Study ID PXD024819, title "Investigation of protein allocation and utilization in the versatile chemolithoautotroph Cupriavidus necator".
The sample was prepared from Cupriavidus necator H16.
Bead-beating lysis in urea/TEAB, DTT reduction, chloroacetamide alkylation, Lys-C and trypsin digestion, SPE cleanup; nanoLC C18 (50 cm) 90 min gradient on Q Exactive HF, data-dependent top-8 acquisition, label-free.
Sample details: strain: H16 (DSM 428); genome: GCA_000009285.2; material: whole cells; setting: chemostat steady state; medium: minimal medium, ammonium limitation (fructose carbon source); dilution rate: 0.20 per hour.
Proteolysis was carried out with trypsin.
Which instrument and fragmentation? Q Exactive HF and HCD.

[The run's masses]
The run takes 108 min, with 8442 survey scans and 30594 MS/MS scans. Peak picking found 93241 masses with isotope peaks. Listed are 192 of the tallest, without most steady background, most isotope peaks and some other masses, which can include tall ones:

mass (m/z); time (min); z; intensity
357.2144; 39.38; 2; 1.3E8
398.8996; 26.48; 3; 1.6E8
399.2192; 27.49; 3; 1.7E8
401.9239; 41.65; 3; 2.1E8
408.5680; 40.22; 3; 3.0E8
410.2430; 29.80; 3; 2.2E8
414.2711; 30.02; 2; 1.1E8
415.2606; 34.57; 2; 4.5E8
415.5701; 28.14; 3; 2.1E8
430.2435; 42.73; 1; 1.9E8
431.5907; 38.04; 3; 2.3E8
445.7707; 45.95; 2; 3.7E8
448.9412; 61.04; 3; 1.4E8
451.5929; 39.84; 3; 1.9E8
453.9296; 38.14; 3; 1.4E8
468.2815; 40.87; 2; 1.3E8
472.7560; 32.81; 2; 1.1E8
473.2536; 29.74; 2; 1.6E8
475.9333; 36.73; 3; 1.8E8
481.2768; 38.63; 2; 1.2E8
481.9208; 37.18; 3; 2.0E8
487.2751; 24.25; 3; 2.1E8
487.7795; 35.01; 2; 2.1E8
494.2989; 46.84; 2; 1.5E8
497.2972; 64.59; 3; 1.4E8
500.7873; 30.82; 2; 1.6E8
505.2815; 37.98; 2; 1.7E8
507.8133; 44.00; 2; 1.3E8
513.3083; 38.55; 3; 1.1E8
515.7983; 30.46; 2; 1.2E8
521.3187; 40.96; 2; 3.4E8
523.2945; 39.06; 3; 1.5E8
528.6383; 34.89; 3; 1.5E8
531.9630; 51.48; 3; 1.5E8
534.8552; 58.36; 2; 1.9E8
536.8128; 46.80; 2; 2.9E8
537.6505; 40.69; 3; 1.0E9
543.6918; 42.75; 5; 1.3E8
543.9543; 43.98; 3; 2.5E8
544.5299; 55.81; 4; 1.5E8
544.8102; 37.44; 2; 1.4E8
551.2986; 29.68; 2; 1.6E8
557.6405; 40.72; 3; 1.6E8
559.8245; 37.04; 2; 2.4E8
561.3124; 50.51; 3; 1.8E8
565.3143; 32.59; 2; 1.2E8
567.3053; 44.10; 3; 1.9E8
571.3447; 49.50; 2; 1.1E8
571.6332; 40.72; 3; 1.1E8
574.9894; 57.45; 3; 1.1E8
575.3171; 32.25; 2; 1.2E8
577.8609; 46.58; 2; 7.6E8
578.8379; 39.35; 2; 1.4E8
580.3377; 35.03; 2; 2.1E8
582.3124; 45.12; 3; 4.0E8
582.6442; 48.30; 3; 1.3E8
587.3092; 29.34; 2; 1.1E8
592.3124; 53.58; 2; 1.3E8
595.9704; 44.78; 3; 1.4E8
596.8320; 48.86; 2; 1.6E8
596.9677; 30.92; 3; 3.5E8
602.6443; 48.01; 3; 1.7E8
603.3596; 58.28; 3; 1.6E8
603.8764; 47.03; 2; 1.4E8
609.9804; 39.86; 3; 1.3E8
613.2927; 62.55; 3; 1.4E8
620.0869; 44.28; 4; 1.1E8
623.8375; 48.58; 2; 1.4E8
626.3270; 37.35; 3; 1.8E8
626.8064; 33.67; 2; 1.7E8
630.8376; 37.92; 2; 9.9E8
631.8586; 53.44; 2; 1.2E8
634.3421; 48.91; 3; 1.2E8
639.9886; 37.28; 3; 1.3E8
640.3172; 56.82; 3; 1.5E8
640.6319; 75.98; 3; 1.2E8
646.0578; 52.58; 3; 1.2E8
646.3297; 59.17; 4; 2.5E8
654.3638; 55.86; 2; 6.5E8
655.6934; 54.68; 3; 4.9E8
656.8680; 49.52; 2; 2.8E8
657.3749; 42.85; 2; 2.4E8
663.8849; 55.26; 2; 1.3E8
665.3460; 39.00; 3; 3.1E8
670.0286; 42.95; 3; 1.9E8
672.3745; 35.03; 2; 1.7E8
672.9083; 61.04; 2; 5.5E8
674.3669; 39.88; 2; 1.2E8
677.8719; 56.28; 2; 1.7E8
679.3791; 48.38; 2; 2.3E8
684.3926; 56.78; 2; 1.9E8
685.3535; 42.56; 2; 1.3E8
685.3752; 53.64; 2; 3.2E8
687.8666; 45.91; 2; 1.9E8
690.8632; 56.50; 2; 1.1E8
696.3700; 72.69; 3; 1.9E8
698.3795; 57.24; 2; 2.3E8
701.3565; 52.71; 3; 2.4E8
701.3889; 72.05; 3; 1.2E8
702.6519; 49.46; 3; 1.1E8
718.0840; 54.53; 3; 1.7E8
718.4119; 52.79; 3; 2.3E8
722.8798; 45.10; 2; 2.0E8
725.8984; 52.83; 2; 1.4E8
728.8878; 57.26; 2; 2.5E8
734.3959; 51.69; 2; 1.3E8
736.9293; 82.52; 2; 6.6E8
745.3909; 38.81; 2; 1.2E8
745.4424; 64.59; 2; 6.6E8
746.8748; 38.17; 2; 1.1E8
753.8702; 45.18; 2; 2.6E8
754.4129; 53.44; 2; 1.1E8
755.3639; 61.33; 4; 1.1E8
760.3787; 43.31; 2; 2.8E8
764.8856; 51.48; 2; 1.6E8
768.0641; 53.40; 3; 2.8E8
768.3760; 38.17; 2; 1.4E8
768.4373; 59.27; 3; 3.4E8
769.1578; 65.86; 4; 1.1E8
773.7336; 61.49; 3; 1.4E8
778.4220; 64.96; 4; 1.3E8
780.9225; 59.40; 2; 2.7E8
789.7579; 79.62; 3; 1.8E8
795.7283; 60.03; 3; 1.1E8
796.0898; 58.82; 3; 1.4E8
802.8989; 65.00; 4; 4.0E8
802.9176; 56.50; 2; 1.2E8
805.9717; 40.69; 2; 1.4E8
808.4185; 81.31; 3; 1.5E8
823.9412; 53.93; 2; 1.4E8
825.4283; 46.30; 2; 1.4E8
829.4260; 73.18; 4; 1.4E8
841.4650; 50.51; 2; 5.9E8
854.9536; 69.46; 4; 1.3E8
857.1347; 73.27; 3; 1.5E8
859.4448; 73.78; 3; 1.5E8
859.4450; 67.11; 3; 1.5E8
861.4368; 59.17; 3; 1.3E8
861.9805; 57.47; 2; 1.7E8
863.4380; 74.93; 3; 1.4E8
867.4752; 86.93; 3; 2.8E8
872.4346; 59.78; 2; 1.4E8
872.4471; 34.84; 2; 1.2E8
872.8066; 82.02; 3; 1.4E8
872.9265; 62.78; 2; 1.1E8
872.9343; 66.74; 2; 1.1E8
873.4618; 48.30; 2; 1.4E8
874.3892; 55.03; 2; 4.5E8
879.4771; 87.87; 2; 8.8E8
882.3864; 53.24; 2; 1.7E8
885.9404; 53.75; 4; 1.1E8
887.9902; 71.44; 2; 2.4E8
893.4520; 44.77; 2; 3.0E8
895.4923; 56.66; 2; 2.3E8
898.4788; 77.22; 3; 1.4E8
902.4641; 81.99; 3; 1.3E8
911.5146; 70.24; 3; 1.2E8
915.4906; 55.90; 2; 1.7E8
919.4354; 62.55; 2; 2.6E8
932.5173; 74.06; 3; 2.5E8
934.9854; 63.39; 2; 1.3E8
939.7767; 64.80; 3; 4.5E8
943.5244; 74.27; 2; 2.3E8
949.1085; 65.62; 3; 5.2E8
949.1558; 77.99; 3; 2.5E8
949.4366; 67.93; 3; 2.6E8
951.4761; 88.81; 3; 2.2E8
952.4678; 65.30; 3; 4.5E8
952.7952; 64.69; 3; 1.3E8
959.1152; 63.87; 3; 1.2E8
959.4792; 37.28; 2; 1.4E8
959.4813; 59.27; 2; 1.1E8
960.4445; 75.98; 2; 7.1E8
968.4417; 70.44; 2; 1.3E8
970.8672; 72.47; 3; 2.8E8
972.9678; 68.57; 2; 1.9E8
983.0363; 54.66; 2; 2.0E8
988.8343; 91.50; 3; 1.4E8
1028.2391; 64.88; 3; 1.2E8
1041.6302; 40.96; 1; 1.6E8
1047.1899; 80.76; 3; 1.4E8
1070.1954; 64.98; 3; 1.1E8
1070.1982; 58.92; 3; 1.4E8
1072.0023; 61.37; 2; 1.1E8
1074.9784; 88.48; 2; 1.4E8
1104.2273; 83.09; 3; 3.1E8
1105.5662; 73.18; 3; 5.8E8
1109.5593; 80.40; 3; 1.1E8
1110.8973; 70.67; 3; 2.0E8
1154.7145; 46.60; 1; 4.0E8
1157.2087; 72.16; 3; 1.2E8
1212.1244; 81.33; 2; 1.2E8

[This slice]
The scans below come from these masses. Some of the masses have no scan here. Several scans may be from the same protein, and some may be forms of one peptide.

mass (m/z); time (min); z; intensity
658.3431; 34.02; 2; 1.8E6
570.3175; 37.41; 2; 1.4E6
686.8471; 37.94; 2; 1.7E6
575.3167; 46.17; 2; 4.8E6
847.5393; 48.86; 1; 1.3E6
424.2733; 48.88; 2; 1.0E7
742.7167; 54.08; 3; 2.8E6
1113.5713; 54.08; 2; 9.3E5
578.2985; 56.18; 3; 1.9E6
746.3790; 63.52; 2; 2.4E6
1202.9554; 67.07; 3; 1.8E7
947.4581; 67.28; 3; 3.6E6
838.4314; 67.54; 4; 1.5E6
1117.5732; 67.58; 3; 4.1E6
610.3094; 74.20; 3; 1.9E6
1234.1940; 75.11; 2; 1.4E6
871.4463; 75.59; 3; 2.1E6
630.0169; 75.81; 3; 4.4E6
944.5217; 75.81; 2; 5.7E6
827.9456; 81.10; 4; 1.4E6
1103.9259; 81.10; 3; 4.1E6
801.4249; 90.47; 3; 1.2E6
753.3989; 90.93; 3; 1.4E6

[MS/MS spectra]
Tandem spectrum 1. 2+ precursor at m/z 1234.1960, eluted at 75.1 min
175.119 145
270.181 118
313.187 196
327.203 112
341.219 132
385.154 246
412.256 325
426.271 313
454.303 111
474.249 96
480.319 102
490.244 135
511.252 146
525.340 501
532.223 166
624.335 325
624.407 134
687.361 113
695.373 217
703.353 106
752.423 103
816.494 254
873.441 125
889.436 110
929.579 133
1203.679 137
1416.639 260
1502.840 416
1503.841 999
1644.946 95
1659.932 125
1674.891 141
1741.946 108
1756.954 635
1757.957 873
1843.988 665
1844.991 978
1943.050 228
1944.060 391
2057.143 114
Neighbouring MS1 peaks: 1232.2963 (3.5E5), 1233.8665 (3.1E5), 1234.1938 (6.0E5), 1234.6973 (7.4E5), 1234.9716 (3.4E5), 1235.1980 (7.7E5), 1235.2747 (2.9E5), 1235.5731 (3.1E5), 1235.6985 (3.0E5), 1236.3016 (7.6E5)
Peak identities:
175.119 y1 +R
816.494 y8
929.579 y9 +I
1756.954 y16
1843.988 y17 +S
1943.050 y18 +V
270.181 b3 +VVA
341.219 b4 +A
412.256 b5 +A
525.340 b6 +L
624.407 b7 +V
313.187 internal VAAA
327.203 internal AAAL
1757.957 y16 13C
1844.991 y17 13C
1944.060 y18 13C
What it could be: {"VVAAALVSPEDEIMLITTGGVLIR": "strong"}

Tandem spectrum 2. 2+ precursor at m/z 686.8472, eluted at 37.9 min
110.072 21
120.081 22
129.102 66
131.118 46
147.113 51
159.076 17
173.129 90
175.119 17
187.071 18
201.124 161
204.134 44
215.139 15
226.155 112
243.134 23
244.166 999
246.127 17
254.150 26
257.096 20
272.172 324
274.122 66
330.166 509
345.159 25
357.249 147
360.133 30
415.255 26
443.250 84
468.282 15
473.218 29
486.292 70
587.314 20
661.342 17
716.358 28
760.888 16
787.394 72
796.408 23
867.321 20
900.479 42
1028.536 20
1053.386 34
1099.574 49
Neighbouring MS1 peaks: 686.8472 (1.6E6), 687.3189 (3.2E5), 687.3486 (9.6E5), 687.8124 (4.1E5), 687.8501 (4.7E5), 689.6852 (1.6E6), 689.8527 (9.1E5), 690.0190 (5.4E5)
Peak identities:
175.119 y1 +R
272.172 y2 +P
587.314 y5 +ISD
716.358 y6 +E
787.394 y7 +A
900.479 y8 +L
1028.536 y9 +Q
1099.574 y10 +A
274.122 b2 +LC(cam)
345.159 b3 +A
473.218 b4 +Q
246.127 a2
330.166 internal EIS
360.133 internal C(cam)AQ
What it could be: {"LC(cam)AQLAEISDPR": "very strong"}

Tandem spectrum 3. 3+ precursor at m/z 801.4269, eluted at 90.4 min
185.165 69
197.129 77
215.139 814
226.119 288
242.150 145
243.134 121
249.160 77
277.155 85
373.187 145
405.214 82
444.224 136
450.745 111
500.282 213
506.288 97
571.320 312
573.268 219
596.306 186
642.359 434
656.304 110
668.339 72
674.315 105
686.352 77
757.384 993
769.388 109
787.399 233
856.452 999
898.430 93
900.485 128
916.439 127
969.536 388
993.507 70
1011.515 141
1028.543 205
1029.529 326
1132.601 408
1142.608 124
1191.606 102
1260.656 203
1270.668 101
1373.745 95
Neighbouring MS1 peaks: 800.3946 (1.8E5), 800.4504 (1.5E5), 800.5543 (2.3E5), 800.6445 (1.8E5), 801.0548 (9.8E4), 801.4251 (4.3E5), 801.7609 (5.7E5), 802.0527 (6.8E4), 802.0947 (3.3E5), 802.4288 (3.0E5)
Peak identities:
215.139 y2 +PV
500.282 y4 +RE
571.320 y5 +A
642.359 y6 +A
757.384 y7 +D
856.452 y8 +V
969.536 y9 +L
1132.601 y10 +Y
1260.656 y11 +Q
1373.745 y12 +I
243.134 b2 +EL
686.352 b6
916.439 b8 +ET
1029.529 b9 +L
1142.608 b10 +I
1270.668 b11 +Q
197.129 y2-H2O
277.155 y5-H2O²⁺
668.339 b6-H2O
898.430 b8-H2O
1011.515 b9-H2O
226.119 internal PQ
242.150 internal IQ
373.187 internal PQF
405.214 internal IQY
444.224 internal PQFA
573.268 internal PQFAE
674.315 internal PQFAET
What it could be: {"ELPQFAETLIQYLVDAAREPV": "very strong"}

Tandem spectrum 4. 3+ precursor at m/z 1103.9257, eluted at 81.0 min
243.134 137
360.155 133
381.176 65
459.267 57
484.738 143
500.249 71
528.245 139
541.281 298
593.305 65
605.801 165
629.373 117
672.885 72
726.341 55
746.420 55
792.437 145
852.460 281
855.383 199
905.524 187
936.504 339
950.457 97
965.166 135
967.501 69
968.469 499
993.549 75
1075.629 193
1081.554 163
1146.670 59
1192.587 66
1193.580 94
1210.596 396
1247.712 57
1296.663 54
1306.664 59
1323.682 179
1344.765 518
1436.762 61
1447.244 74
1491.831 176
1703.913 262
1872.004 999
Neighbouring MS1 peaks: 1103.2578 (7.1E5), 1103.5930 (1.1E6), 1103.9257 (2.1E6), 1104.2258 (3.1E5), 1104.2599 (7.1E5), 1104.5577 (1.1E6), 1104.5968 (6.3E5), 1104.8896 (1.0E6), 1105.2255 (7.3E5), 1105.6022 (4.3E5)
Peak identities:
459.267 y4
629.373 y6 +GI
792.437 y7 +Y
905.524 y8 +I
1075.629 y10 +GI
1146.670 y11 +A
1247.712 y12 +T
1344.765 y13 +P
672.885 y13²⁺
1491.831 y14 +F
746.420 y14²⁺
1703.913 y16 +PD
852.460 y16²⁺
1872.004 y18 +PA
936.504 y18²⁺
726.341 b7
855.383 b8 +E
968.469 b9 +L
1081.554 b10 +I
1210.596 b11 +E
1323.682 b12 +L
1436.762 b13 +I
593.305 b6-H2O
950.457 b9-H2O
1192.587 b11-H2O
1193.580 b11-NH3
1306.664 b12-NH3
243.134 internal EL
360.155 internal PDF
381.176 internal PAPD
528.245 internal PAPDF
What it could be: {"NPQATVDELIELIPAPDFPTAGIIYGIQGVR picked at isotope +2": "strong", "PNQATVDELIELIPAPDFPTAGIIYGIQGVR picked at isotope +2": "very weak"}
These differ by one swap of neighbours.

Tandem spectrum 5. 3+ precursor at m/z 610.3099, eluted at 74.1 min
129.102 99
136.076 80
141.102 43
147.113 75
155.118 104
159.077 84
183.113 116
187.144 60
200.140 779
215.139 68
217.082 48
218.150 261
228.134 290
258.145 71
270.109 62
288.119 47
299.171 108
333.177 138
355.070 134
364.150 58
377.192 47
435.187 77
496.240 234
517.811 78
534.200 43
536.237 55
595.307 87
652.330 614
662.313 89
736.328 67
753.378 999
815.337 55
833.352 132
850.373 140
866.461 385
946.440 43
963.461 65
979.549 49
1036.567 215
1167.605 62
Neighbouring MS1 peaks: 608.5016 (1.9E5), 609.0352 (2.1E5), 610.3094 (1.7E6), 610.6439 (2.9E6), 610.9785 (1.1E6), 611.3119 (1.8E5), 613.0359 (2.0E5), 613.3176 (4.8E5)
Peak identities:
147.113 y1 +K
218.150 y2 +A
333.177 y3 +D
496.240 y4 +Y
595.307 y5 +V
652.330 y6 +G
753.378 y7 +T
377.192 y7²⁺
866.461 y8 +I
979.549 y9 +L
1036.567 y10 +G
1167.605 y11 +M
228.134 b2 +NI
299.171 b3 +A
662.313 b6 +SEF
850.373 b8 +MG
963.461 b9 +L
129.102 y1-H2O
833.352 b8-NH3
946.440 b9-NH3
200.140 a2
159.077 internal AS
187.144 internal IT-CO
215.139 internal IT
217.082 internal SE
258.145 internal TGV
270.109 internal ASE-H2O
288.119 internal ASE
364.150 internal SEF
435.187 internal ASEF
136.076 Y immonium
What it could be: {"NIASEFMGLITGVYDAK": "very strong"}

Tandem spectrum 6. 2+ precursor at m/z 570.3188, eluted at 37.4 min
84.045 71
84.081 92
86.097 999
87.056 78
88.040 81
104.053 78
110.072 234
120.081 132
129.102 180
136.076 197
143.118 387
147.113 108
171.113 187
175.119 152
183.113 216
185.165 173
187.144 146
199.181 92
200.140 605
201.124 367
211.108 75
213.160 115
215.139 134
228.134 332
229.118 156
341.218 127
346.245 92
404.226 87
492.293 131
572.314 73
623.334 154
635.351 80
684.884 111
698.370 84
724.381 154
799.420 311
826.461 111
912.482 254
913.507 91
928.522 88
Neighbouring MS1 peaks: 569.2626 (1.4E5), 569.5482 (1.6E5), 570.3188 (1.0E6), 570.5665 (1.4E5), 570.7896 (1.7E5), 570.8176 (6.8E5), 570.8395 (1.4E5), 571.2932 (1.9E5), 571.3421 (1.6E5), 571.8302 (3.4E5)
Peak identities:
147.113 y1 +K
698.370 y6
799.420 y7 +T
228.134 b2 +NL
341.218 b3 +I
129.102 y1-H2O
211.108 b2-NH3
87.056 a1
200.140 a2
84.081 K-NH3 immonium
86.097 L/I immonium
136.076 Y immonium
What it could be: {"NLITSYTTVK": "strong"}

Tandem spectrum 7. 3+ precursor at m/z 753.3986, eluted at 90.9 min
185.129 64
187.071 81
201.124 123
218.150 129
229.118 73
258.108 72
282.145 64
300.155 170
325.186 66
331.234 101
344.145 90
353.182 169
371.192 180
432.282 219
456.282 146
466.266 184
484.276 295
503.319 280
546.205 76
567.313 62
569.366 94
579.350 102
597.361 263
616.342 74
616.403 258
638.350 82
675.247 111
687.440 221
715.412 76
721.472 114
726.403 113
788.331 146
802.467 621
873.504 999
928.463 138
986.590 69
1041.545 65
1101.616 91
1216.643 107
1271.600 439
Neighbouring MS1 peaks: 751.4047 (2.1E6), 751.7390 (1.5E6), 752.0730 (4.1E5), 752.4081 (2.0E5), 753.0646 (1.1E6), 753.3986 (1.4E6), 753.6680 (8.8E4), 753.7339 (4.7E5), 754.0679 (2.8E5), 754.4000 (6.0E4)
Peak identities:
218.150 y2 +AK
331.234 y3 +L
432.282 y4 +T
503.319 y5 +A
616.403 y6 +L
687.440 y7 +A
802.467 y8 +D
873.504 y9 +A
986.590 y10 +I
1101.616 y11 +D
1216.643 y12 +D
187.071 b2 +EG
300.155 b3 +L
371.192 b4 +A
484.276 b5 +L
597.361 b6 +I
726.403 b7 +E
928.463 b9 +SD
1041.545 b10 +L
1271.600 b12 +DD
201.124 y2-NH3
282.145 b3-H2O
353.182 b4-H2O
466.266 b5-H2O
579.350 b6-H2O
456.282 a5
569.366 a6
185.129 internal LA
229.118 internal DL
258.108 internal ADA
344.145 internal DLD
What it could be: {"EGLALIESDLDDIADALATLAK picked at isotope +1": "very strong"}

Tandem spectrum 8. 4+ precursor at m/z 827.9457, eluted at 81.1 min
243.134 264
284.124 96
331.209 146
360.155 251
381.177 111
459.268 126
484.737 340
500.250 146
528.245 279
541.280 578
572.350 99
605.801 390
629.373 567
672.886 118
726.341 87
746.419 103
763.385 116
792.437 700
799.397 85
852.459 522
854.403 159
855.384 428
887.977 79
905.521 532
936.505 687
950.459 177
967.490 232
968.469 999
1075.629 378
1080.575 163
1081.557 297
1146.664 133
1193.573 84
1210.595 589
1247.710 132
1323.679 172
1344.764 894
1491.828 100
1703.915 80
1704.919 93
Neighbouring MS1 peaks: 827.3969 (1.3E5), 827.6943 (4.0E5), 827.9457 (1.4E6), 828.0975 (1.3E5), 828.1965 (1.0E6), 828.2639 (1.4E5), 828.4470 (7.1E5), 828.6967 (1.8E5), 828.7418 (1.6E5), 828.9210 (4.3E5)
Peak identities:
331.209 y3 +GVR
459.268 y4 +Q
572.350 y5 +I
629.373 y6 +G
792.437 y7 +Y
905.521 y8 +I
1075.629 y10 +GI
1146.664 y11 +A
1247.710 y12 +T
1344.764 y13 +P
672.886 y13²⁺
1491.828 y14 +F
746.419 y14²⁺
1703.915 y16 +PD
852.459 y16²⁺
887.977 y17²⁺ +A
936.505 y18²⁺ +P
726.341 b7
855.384 b8 +E
968.469 b9 +L
1081.557 b10 +I
1210.595 b11 +E
1323.679 b12 +L
950.459 b9-H2O
1193.573 b11-NH3
243.134 internal EL
284.124 internal APD
360.155 internal PDF
381.177 internal PAPD
528.245 internal PAPDF
1704.919 y16 13C
What it could be: {"NPQATVDELIELIPAPDFPTAGIIYGIQGVR picked at isotope +1": "very strong"}

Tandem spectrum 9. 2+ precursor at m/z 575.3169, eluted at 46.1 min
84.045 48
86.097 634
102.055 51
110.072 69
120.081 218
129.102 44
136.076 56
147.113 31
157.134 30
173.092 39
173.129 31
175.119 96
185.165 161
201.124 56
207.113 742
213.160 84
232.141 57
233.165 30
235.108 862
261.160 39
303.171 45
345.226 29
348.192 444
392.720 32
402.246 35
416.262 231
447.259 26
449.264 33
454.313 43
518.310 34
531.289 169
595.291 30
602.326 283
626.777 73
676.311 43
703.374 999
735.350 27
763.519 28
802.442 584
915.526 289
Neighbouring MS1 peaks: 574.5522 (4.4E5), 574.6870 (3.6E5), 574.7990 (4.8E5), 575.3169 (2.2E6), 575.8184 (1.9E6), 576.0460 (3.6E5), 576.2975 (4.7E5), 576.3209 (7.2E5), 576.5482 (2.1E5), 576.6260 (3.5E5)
Peak identities:
175.119 y1 +R
602.326 y6
802.442 y8 +SL
915.526 y9 +L
235.108 b2 +SF
348.192 b3 +L
392.720 y8-H2O²⁺
449.264 y9-H2O²⁺
207.113 a2
173.129 internal LS-CO
201.124 internal LS
233.165 internal FL-CO
261.160 internal FL
86.097 L/I immonium
120.081 F immonium
What it could be: {"SFLSLPAASTR": "very weak"}

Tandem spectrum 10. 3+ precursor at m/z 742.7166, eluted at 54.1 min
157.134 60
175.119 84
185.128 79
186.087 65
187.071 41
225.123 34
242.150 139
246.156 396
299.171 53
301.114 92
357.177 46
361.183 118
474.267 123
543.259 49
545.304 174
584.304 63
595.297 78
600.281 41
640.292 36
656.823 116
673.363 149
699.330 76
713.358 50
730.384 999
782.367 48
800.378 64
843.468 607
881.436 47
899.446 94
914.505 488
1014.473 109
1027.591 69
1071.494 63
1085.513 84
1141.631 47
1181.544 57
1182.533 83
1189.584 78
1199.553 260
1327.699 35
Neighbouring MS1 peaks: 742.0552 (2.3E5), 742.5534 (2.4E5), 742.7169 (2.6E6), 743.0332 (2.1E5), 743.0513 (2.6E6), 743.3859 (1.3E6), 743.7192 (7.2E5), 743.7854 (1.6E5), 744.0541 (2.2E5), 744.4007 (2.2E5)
Peak identities:
175.119 y1 +R
246.156 y2 +A
361.183 y3 +D
474.267 y4 +I
545.304 y5 +A
673.363 y6 +Q
730.384 y7 +G
843.468 y8 +L
914.505 y9 +A
1027.591 y10 +L
1141.631 y11 +N
1327.699 y13 +DA
242.150 b2 +LQ
357.177 b3 +D
584.304 b6 +GGL
699.330 b7 +D
800.378 b8 +T
899.446 b9 +V
1014.473 b10 +D
1085.513 b11 +A
1199.553 b12 +N
713.358 y7-NH3
225.123 b2-NH3
782.367 b8-H2O
881.436 b9-H2O
1181.544 b12-H2O
1182.533 b12-NH3
157.134 internal LA-CO
185.128 internal LA
186.087 internal AN
187.071 internal DA
299.171 internal ANL
301.114 internal QDG
What it could be: {"LQDGGLDTVDANLALGQAIDAR": "very strong"}

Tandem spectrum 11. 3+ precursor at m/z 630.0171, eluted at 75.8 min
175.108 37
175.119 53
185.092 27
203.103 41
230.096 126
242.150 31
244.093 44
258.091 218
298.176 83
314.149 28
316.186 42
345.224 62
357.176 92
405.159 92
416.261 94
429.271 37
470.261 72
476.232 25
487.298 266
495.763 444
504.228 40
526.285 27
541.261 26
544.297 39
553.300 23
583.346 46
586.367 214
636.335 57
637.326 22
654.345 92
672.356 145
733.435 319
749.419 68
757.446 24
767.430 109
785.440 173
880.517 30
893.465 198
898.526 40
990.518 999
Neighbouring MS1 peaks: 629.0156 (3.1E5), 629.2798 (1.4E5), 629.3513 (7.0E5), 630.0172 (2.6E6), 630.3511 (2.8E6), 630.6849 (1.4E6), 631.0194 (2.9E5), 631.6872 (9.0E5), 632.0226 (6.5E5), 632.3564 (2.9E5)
Peak identities:
175.119 y1 +R
345.224 y3 +GL
416.261 y4 +A
487.298 y5 +A
586.367 y6 +V
733.435 y7 +F
893.465 y8 +C(cam)
990.518 y9 +P
495.763 y9²⁺
203.103 b2 +TT
316.186 b3 +L
429.271 b4 +L
544.297 b5 +D
672.356 b6 +Q
785.440 b7 +L
898.526 b8 +I
185.092 b2-H2O
298.176 b3-H2O
526.285 b5-H2O
654.345 b6-H2O
767.430 b7-H2O
880.517 b8-H2O
175.108 a2
757.446 a7
230.096 internal PC(cam)-CO
242.150 internal QL
244.093 internal DQ
258.091 internal PC(cam)
357.176 internal LDQ
405.159 internal PC(cam)F
470.261 internal LLDQ
504.228 internal PC(cam)FV
What it could be: {"TTLLDQLIPC(cam)FVAAGLR": "very strong"}

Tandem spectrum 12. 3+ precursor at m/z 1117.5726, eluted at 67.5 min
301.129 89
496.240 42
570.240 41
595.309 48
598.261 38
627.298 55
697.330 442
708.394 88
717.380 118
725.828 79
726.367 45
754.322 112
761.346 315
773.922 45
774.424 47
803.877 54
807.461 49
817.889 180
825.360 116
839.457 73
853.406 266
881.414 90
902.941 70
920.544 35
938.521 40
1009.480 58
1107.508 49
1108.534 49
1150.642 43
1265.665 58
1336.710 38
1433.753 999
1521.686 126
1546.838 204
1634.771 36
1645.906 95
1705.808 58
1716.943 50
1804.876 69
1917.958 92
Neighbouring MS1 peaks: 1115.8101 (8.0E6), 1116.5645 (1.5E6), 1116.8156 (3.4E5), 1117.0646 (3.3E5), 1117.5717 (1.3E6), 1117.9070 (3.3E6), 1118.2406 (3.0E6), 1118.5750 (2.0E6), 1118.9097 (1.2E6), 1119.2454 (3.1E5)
Peak identities:
496.240 y4
595.309 y5 +V
708.394 y6 +L
807.461 y7 +V
920.544 y8 +L
1150.642 y10 +TE
1265.665 y11 +D
1336.710 y12 +A
1433.753 y13 +P
717.380 y13²⁺
1546.838 y14 +L
773.922 y14²⁺
1645.906 y15 +V
1716.943 y16 +A
301.129 b2 +HY
598.261 b5 +PEA
697.330 b6 +V
881.414 b8 +PS
1107.508 b10 +PE
725.828 b13²⁺ +LDD
1521.686 b14 +A
761.346 b14²⁺
1634.771 b15 +L
817.889 b15²⁺
1705.808 b16 +A
853.406 b16²⁺
1804.876 b17 +V
902.941 b17²⁺
1917.958 b18 +L
570.240 internal PELDD
627.298 internal PADTEL
774.424 y14²⁺ 13C
What it could be: {"HYPEAVPSPELDDALAVLPADTELVLVEGYK": "very strong"}

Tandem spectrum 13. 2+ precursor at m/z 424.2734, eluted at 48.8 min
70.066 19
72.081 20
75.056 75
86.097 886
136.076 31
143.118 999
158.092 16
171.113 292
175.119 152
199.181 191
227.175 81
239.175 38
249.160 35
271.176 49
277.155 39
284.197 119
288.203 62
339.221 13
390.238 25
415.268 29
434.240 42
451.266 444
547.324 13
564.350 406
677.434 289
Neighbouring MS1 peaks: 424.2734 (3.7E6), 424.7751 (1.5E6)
Peak identities:
175.119 y1 +R
288.203 y2 +L
451.266 y3 +Y
564.350 y4 +L
677.434 y5 +L
339.221 y5²⁺
171.113 b2 +GI
284.197 b3 +L
158.092 y1-NH3
271.176 y2-NH3
434.240 y3-NH3
547.324 y4-NH3
143.118 a2
415.268 parent-H2O²⁺
199.181 internal IL-CO
227.175 internal IL
249.160 internal LY-CO
277.155 internal LY
390.238 internal LLY
86.097 L/I immonium
136.076 Y immonium
What it could be: {"GILLYLR": "very strong"}

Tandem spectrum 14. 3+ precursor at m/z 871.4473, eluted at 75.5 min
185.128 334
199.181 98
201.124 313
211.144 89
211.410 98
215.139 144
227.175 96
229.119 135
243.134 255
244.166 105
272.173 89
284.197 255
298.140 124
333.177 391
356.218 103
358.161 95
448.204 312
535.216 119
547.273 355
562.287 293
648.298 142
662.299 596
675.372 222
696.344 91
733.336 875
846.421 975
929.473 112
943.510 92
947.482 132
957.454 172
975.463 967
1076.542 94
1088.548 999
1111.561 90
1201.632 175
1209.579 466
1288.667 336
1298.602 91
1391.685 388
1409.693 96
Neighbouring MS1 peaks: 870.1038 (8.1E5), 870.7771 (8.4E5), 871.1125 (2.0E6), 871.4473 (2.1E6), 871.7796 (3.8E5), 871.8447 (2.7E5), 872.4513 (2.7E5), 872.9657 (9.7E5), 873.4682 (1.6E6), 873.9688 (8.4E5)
Peak identities: none made
What it could be: unassigned

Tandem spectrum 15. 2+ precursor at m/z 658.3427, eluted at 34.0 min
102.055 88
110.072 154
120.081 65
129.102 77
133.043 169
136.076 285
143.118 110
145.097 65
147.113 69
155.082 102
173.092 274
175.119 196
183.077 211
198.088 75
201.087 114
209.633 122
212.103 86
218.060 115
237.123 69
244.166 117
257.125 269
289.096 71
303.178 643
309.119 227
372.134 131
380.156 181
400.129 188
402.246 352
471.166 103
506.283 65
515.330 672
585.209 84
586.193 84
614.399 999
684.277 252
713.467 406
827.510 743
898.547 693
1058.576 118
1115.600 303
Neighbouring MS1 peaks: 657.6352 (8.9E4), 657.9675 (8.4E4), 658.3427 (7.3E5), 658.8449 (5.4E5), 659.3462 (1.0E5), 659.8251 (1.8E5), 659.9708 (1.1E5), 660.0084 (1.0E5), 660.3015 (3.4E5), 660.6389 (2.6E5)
Peak identities:
175.119 y1 +R
303.178 y3 +GA
402.246 y4 +V
515.330 y5 +L
614.399 y6 +V
713.467 y7 +V
827.510 y8 +N
898.547 y9 +A
1058.576 y10 +C(cam)
1115.600 y11 +G
201.087 b2 +EA
183.077 b2-H2O
400.129 b4-H2O
471.166 b5-H2O
585.209 b6-H2O
586.193 b6-NH3
684.277 b7-H2O
102.055 a1
173.092 a2
218.060 internal GC(cam)
289.096 internal AGC(cam)
133.043 C(cam) immonium
What it could be: {"EAGC(cam)ANVVLVGAR": "very strong"}

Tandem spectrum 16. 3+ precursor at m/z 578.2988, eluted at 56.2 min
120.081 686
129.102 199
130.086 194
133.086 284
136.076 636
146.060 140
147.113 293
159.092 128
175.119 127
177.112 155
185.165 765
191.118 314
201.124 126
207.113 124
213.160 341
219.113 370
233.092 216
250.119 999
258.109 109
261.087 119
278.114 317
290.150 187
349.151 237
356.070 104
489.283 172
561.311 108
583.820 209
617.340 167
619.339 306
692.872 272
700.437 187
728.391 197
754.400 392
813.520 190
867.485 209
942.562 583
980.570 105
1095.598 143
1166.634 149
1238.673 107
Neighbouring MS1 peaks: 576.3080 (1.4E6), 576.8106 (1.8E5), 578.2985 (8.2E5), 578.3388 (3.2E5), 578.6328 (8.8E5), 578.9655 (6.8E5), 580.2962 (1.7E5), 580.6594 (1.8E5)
Peak identities:
147.113 y1 +K
489.283 y4 +WGV
617.340 y5 +Q
754.400 y6 +H
867.485 y7 +L
980.570 y8 +L
1095.598 y9 +D
1166.634 y10 +A
583.820 y10²⁺
619.339 y11²⁺ +A
692.872 y12²⁺ +F
728.391 y13²⁺ +A
278.114 b2 +NY
349.151 b3 +A
129.102 y1-H2O
130.086 y1-NH3
261.087 b2-NH3
250.119 a2
191.118 internal AF-CO
219.113 internal AF
258.109 internal AAD
290.150 internal AFA
120.081 F immonium
136.076 Y immonium
159.092 W immonium
What it could be: {"NYAFAADLLHQWGVK": "very strong"}

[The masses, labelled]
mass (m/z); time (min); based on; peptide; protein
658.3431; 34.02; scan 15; EAGC(cam)ANVVLVGAR; mobB2
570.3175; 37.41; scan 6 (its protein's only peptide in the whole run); NLITSYTTVK; Hydrolase (Q0KE04) (rests on one peptide)
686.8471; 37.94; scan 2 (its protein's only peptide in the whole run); LC(cam)AQLAEISDPR; PHG331 (rests on one peptide)
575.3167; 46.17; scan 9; SFLSLPAASTR (only a guess); LysR family transcriptional regulator (Q0K3E1), if the peptide is right
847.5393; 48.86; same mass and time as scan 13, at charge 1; GILLYLR; ribA
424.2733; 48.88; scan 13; GILLYLR; ribA
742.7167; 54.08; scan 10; LQDGGLDTVDANLALGQAIDAR; ribA
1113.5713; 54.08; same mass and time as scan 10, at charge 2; LQDGGLDTVDANLALGQAIDAR; ribA
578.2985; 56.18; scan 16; NYAFAADLLHQWGVK; ribA
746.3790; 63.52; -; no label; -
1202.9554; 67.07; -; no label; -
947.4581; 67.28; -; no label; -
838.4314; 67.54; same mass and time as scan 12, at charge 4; HYPEAVPSPELDDALAVLPADTELVLVEGYK; mobB2
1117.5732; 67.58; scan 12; HYPEAVPSPELDDALAVLPADTELVLVEGYK; mobB2
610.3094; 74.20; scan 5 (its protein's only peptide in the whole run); NIASEFMGLITGVYDAK; hmgA (rests on one peptide)
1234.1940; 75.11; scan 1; VVAAALVSPEDEIMLITTGGVLIR; gyrA
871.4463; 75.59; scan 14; no label; -
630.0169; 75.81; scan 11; TTLLDQLIPC(cam)FVAAGLR; mobB2
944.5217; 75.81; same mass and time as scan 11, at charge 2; TTLLDQLIPC(cam)FVAAGLR; mobB2
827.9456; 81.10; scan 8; NPQATVDELIELIPAPDFPTAGIIYGIQGVR picked at isotope +1; gyrA
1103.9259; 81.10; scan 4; NPQATVDELIELIPAPDFPTAGIIYGIQGVR picked at isotope +2; gyrA
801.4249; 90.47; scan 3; ELPQFAETLIQYLVDAAREPV; LysR family transcriptional regulator (Q0K3E1)
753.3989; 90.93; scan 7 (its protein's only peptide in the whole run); EGLALIESDLDDIADALATLAK picked at isotope +1; pcaB2 (rests on one peptide)

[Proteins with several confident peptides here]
- Scans 1, 4 and 8: 2 peptides of DNA gyrase subunit A (gyrA, Q0KDI5). These scans cover residues 200-230 and 800-823 of its 888 residues.
- Scans 10, 13 and 16: 3 peptides of GTP cyclohydrolase-2 (ribA, Q0K0W1). These scans cover residues 86-92 and 110-146 of its 198 residues.
- Scans 11, 12 and 15: 3 peptides of Molybdopterin-guanine dinucleotide biosynthesis protein (mobB2, Q0KEG4). These scans cover residues 15-31, 56-68 and 75-105 of its 171 residues.